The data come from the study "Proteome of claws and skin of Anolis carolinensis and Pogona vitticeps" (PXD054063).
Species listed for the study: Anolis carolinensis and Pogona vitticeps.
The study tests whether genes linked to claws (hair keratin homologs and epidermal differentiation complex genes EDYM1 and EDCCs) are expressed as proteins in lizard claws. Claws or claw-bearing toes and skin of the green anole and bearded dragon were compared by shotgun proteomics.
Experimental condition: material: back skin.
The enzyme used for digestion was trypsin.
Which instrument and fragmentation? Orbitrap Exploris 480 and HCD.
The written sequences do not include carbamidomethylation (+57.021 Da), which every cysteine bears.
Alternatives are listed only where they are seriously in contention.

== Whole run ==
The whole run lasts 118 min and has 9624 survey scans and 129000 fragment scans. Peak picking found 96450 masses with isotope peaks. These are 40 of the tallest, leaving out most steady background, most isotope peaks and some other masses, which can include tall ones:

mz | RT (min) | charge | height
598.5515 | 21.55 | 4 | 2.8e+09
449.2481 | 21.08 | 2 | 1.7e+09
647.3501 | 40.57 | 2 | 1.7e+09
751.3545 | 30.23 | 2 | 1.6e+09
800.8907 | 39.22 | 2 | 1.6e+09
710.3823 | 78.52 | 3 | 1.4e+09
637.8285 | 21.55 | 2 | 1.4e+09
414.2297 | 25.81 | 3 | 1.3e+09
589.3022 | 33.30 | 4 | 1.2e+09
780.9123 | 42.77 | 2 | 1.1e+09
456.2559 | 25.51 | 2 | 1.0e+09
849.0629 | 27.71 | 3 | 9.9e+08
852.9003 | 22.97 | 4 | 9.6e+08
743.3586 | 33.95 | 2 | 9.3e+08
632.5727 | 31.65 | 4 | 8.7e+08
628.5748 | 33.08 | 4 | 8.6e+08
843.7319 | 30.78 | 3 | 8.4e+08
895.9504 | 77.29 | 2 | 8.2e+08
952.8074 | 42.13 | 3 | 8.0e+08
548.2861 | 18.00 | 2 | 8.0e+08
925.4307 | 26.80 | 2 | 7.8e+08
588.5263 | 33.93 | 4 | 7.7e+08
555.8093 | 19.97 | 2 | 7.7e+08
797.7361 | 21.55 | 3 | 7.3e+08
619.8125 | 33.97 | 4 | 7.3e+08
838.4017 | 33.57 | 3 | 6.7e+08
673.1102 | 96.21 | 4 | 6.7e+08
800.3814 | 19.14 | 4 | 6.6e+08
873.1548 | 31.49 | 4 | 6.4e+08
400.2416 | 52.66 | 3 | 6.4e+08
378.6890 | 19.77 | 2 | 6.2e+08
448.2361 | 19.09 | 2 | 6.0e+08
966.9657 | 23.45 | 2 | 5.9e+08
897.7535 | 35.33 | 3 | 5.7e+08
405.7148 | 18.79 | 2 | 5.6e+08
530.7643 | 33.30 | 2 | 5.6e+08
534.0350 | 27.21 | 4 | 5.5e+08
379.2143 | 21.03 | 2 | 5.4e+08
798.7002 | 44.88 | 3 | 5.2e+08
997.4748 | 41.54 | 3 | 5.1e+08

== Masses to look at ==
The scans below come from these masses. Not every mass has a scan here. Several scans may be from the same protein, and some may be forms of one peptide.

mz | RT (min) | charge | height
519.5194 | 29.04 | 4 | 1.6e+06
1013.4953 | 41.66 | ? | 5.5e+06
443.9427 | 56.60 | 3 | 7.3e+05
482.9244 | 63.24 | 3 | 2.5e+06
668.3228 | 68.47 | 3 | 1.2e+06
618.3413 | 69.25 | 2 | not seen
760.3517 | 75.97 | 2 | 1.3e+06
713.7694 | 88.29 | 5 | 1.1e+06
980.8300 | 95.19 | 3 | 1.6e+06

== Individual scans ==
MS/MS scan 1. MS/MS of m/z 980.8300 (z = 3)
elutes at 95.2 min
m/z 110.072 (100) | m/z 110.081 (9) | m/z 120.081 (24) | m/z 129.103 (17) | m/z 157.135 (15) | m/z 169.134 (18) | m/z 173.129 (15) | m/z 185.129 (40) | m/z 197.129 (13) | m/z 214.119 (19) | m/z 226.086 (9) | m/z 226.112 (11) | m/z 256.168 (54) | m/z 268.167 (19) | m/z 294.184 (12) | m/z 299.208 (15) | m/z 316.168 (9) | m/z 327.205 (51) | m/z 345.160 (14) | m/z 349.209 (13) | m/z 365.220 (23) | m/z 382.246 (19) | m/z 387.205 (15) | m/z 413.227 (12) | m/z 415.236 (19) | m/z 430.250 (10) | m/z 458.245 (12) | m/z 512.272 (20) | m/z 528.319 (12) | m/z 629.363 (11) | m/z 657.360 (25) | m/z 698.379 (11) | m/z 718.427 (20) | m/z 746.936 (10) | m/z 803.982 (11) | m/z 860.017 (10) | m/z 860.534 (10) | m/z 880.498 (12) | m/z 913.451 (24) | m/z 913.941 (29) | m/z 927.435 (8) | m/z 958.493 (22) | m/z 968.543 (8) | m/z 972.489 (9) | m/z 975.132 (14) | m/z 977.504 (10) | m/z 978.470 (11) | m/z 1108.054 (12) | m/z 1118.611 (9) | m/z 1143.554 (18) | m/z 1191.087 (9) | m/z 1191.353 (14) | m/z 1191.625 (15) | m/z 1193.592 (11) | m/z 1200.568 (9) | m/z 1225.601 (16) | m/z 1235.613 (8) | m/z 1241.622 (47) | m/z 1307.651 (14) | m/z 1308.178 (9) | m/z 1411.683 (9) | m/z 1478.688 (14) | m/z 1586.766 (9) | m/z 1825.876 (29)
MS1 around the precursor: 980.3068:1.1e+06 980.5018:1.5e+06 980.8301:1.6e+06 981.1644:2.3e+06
Explained peaks: 110.072 immonium H, 256.168 b3, 327.205 b4, 1241.622 y21 2+, 185.129 b2, 1825.876 y15, 657.360 internal-PVAFLE, 120.081 immonium F, 913.451 y15 2+, 958.493 y8, 512.272 y4, 415.236 internal-PVAF, 214.119 internal-AAA, 268.167 internal-PVA, 169.134 internal-PV-CO, 1143.554 y19 2+, 129.103 y1-H2O, 157.135 a2, 299.208 a4, 1478.688 y12, 345.160 internal-AAAM, 197.129 internal-PV, 349.209 y3, 458.245 b5, 528.319 internal-PVAFL, 1108.054 y18 2+, 698.379 y6, 430.250 a5, 1235.613 y10
Peptide call: LAAAMPVAFLEPHINEYNPYSVYTTK at M+1
Conf.: 0.99
Next best: n/a

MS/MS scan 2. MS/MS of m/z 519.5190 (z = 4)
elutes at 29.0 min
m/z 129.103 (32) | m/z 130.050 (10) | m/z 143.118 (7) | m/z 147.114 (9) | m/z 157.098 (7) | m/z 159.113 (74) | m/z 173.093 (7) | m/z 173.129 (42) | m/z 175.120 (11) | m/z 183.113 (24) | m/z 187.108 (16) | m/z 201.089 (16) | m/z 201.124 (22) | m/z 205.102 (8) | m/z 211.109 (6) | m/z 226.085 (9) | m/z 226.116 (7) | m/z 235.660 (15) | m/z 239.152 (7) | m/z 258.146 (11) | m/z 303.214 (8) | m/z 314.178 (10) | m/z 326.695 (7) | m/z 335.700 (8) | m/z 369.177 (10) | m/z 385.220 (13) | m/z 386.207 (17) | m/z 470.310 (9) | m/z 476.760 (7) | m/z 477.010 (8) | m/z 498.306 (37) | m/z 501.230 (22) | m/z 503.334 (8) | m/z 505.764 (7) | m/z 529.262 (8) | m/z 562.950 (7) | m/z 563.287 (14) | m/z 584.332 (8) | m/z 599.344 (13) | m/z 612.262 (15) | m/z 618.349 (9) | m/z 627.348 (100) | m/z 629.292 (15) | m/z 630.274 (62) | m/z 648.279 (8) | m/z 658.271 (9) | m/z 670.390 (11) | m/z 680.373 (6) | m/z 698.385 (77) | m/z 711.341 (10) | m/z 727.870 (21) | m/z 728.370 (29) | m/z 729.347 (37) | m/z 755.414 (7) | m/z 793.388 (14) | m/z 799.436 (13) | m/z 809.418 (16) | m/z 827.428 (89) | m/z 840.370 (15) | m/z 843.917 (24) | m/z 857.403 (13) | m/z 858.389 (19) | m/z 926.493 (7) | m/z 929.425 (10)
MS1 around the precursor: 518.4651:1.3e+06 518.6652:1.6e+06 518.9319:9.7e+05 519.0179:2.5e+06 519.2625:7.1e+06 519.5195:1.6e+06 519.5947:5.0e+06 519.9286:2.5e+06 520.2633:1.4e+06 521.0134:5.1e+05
Explained peaks: 159.113 a2, 728.370 y13 2+ iso1, 843.917 y15 2+, 727.870 y13 2+, 187.108 b2, 563.287 y15 3+ iso1, 793.388 y14 2+, 175.120 y1, 618.349 y5, 303.214 y2, 584.332 y10 2+, 503.334 y4, 529.262 y14 3+, 755.414 y6, 562.950 y15 3+
Peptide call: SVTVTMGDDKGNIHDSIKR at M+2
Conf.: 0.95
Next best: n/a

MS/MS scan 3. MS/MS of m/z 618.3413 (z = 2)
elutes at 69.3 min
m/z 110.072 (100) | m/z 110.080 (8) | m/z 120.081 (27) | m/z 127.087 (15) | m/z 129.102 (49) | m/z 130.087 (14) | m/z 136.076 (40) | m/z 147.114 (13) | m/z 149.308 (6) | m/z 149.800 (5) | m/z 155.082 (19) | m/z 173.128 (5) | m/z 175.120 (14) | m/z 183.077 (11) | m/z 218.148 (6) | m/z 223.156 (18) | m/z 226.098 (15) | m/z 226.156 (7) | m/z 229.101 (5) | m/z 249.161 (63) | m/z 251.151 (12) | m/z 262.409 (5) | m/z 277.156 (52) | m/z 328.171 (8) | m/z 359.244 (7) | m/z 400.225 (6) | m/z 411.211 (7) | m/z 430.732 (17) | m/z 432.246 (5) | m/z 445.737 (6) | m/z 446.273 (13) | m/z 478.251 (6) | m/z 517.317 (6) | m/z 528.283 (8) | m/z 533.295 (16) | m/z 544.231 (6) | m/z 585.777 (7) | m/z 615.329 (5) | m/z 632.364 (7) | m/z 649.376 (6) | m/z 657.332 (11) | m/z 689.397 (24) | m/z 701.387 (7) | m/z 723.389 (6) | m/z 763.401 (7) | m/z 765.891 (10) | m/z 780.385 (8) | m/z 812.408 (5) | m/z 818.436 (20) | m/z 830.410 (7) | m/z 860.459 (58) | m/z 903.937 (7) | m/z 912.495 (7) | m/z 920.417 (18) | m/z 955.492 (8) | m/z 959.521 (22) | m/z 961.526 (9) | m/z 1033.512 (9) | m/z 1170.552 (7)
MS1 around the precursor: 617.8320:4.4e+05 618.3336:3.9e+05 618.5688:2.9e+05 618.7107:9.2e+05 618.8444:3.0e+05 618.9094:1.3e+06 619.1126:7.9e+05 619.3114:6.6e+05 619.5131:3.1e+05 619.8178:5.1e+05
Explained peaks: 249.161 a2, 860.459 y8, 277.156 b2, 129.102 y1-H2O, 136.076 immonium Y, 959.521 y9, 430.732 y8 2+, 533.295 y5, 130.087 y1-NH3, 147.114 y1, 657.332 internal-PMVTVE, 328.171 internal-VPM, 528.283 internal-PMVTV, 763.401 y7, 632.364 y6, 432.246 y4
Peptide call: YIVPMVTVEGK
Conf.: 0.99
Next best: n/a

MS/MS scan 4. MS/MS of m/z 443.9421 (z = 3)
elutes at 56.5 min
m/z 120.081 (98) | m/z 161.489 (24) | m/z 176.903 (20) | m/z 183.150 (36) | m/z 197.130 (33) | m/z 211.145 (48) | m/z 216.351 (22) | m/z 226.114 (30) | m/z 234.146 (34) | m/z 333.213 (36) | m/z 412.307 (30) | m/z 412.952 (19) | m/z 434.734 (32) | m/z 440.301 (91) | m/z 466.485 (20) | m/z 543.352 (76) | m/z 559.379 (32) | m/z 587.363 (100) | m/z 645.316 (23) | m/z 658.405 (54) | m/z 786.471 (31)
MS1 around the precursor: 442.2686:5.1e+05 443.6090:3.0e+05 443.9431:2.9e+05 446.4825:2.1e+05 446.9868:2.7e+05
Explained peaks: 587.363 b5, 120.081 immonium F, 440.301 b4, 543.352 y5, 658.405 b6, 211.145 internal-PI, 333.213 y3, 183.150 internal-PI-CO, 234.146 y2, 786.471 b7, 412.307 a4
Peptide call: RLAVFAQPIVSK at M+1
Conf.: 0.99
Next best: n/a

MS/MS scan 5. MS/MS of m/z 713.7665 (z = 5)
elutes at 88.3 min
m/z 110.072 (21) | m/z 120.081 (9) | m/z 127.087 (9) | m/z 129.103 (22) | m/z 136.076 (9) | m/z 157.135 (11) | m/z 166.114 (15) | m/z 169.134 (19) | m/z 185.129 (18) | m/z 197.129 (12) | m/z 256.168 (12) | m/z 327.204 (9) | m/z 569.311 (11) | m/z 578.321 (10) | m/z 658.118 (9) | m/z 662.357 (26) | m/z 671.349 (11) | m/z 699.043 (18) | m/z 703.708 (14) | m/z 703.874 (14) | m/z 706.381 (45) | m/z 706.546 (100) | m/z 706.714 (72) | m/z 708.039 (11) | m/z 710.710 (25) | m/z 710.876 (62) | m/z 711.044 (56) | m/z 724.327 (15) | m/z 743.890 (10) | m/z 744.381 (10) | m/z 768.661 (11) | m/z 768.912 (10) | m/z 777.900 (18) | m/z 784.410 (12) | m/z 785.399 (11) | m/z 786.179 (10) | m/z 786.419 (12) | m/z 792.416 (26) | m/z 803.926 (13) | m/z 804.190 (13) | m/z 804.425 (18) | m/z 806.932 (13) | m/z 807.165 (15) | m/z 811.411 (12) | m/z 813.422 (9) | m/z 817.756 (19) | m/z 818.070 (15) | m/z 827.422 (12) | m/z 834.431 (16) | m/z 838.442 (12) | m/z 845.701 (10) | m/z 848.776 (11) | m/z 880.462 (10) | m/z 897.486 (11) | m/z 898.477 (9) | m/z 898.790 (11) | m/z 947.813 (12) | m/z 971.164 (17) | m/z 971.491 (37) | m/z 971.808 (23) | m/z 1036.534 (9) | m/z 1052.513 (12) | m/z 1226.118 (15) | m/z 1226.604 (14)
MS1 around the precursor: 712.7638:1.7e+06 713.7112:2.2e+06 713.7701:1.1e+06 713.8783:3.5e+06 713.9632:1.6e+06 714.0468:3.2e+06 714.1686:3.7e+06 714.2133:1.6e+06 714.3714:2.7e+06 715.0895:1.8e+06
Explained peaks: 971.491 y24 3+ iso1, 662.357 y11 2+, 792.416 y13 2+, 110.072 immonium H, 817.756 y20 3+, 185.129 b2, 971.164 y24 3+, 1226.118 y20 2+, 1052.513 y17 2+, 256.168 b3, 785.399 y19 3+, 157.135 a2, 569.311 y9 2+, 743.890 y12 2+, 136.076 immonium Y, 120.081 immonium F, 327.204 b4, 1036.534 y26 3+
Peptide call: LAAAMPVAFLEPHINEYNPYSVYTTKSPRER
Conf.: 0.90
Next best: n/a

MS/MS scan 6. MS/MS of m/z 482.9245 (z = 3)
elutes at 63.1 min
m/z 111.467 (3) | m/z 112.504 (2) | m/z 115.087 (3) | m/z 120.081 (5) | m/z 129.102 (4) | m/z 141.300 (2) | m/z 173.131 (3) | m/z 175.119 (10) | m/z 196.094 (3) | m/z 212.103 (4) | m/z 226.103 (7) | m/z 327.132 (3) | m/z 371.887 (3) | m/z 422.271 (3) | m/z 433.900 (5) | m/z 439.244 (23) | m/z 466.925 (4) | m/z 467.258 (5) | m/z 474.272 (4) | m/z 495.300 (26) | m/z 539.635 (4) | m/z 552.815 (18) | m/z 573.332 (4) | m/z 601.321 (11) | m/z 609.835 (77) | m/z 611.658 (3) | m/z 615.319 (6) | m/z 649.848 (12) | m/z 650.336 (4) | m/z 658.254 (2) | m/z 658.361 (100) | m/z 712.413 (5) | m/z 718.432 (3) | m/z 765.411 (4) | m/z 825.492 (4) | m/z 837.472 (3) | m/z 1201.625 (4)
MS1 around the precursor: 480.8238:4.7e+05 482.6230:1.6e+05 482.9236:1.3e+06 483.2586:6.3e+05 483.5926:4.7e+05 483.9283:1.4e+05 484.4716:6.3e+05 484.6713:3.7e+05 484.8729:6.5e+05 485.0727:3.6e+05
Explained peaks: 658.361 y11 2+, 609.835 y10 2+, 495.300 y8 2+, 439.244 y11 3+, 552.815 y9 2+, 649.848 y11-NH3 2+, 601.321 y10-NH3 2+, 175.119 y1, 120.081 immonium F, 712.413 y6-NH3, 573.332 y5, 825.492 y7-NH3, 212.103 internal-PN, 1201.625 b10, 474.272 y4, 327.132 internal-PND
Peptide call: MPNDFLRVEVAR
Conf.: 0.99
Next best: n/a

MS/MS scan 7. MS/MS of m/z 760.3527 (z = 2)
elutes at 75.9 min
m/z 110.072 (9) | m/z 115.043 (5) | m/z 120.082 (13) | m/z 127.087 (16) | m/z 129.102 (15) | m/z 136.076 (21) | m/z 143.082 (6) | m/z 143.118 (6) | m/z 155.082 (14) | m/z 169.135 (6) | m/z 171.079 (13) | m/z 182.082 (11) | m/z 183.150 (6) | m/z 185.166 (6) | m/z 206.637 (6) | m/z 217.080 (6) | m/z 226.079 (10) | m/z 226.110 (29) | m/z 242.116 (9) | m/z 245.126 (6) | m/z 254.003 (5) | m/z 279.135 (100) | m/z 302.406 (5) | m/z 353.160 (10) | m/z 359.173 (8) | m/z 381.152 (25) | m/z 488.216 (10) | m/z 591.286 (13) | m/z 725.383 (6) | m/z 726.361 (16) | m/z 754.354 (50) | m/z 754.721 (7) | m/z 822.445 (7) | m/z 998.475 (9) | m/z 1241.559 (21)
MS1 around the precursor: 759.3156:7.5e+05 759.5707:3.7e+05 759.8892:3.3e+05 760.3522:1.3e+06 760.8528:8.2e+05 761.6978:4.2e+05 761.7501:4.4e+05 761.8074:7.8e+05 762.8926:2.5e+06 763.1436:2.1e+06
Explained peaks: 279.135 y2, 754.354 b7, 381.152 b4, 1241.559 b11, 136.076 immonium Y, 726.361 a7, 120.082 immonium F, 591.286 b6, 182.082 y1, 488.216 internal-PFNE, 353.160 a4, 226.079 b3-H2O, 110.072 immonium H, 998.475 b9, 359.173 internal-PFN
Peptide call: DAGHPLYPFNEPY
Conf.: 0.99
Next best: n/a

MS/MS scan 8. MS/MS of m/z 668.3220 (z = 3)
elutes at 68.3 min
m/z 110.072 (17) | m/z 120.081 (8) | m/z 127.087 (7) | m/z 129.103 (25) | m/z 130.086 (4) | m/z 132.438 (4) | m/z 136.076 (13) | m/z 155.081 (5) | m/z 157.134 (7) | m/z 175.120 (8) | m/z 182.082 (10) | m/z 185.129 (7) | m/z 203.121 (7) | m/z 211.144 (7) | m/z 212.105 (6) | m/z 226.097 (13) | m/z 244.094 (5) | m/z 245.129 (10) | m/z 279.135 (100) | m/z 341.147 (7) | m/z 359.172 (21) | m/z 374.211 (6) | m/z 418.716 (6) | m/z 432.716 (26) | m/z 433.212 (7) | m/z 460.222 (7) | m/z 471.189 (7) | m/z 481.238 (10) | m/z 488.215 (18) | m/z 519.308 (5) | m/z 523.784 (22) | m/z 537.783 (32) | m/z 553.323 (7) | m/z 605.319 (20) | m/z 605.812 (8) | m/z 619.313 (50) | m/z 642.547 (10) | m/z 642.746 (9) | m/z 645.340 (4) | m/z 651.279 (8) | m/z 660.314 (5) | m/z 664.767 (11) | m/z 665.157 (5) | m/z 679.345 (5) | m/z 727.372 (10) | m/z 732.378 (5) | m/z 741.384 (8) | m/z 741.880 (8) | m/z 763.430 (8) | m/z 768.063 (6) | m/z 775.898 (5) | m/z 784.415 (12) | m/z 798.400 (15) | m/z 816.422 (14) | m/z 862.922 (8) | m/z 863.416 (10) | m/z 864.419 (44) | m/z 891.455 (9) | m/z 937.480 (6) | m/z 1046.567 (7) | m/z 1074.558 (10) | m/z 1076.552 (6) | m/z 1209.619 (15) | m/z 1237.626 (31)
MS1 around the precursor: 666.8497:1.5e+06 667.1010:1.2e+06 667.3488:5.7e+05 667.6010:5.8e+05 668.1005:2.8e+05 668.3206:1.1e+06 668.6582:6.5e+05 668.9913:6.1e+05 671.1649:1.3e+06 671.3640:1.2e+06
Compared with scan 7, the neutral mass is about 483.25 Da heavier. Recurring here: that scan's y1 and y2. Shifted by that mass: that scan's b4 to 864.419 (b8 here), b6 to 1074.558 (b10 here), b7 to 1237.626 (b11 here).
Explained peaks: 279.135 y2, 619.313 b11 2+, 864.419 b8, 537.783 b10 2+, 1237.626 b11, 432.716 b8 2+, 359.172 internal-PFN, 488.215 internal-PFNE, 110.072 immonium H, 798.400 b14 2+, 136.076 immonium Y, 245.129 internal-PF, 863.416 b15 2+ iso1, 481.238 b9 2+, 1074.558 b10, 182.082 y1, 651.279 y5-H2O, 741.880 b13 2+ iso1, 120.081 immonium F, 741.384 b13 2+, 862.922 b15 2+, 211.144 internal-PL, 341.147 internal-NEP, 203.121 a2, 1046.567 a10, 374.211 internal-PLY, 244.094 internal-NE, 732.378 b13-H2O 2+
Peptide call: MVPRDAGHPLYPFNEPY
Conf.: 0.99
Next best: n/a

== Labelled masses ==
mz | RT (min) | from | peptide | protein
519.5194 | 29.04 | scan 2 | SVTVTMGDDKGNIHDSIKR at M+2 | RYR1
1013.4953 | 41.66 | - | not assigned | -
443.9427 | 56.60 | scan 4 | RLAVFAQPIVSK at M+1 | RYR1
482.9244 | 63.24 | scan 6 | MPNDFLRVEVAR | RYR1
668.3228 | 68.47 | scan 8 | MVPRDAGHPLYPFNEPY | AKR1A1
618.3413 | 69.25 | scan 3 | YIVPMVTVEGK | AKR1A1
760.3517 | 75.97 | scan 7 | DAGHPLYPFNEPY | AKR1A1
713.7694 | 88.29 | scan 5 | LAAAMPVAFLEPHINEYNPYSVYTTKSPRER | RYR1
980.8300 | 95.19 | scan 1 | LAAAMPVAFLEPHINEYNPYSVYTTK at M+1 | RYR1

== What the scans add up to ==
- Scans 1, 2, 4, 5 and 6: 5 peptides of Ryanodine receptor 1 (RYR1, A0ABM5ESL8). These scans cover residues 1474-1492, 1611-1622, 3218-3248 and 3352-3363 of its 5064 residues.
- Scans 3, 7 and 8: 3 peptides of alcohol dehydrogenase (NADP(+)) (AKR1A1, A0A6J0SRE6). These scans cover residues 300-327 of its 327 residues.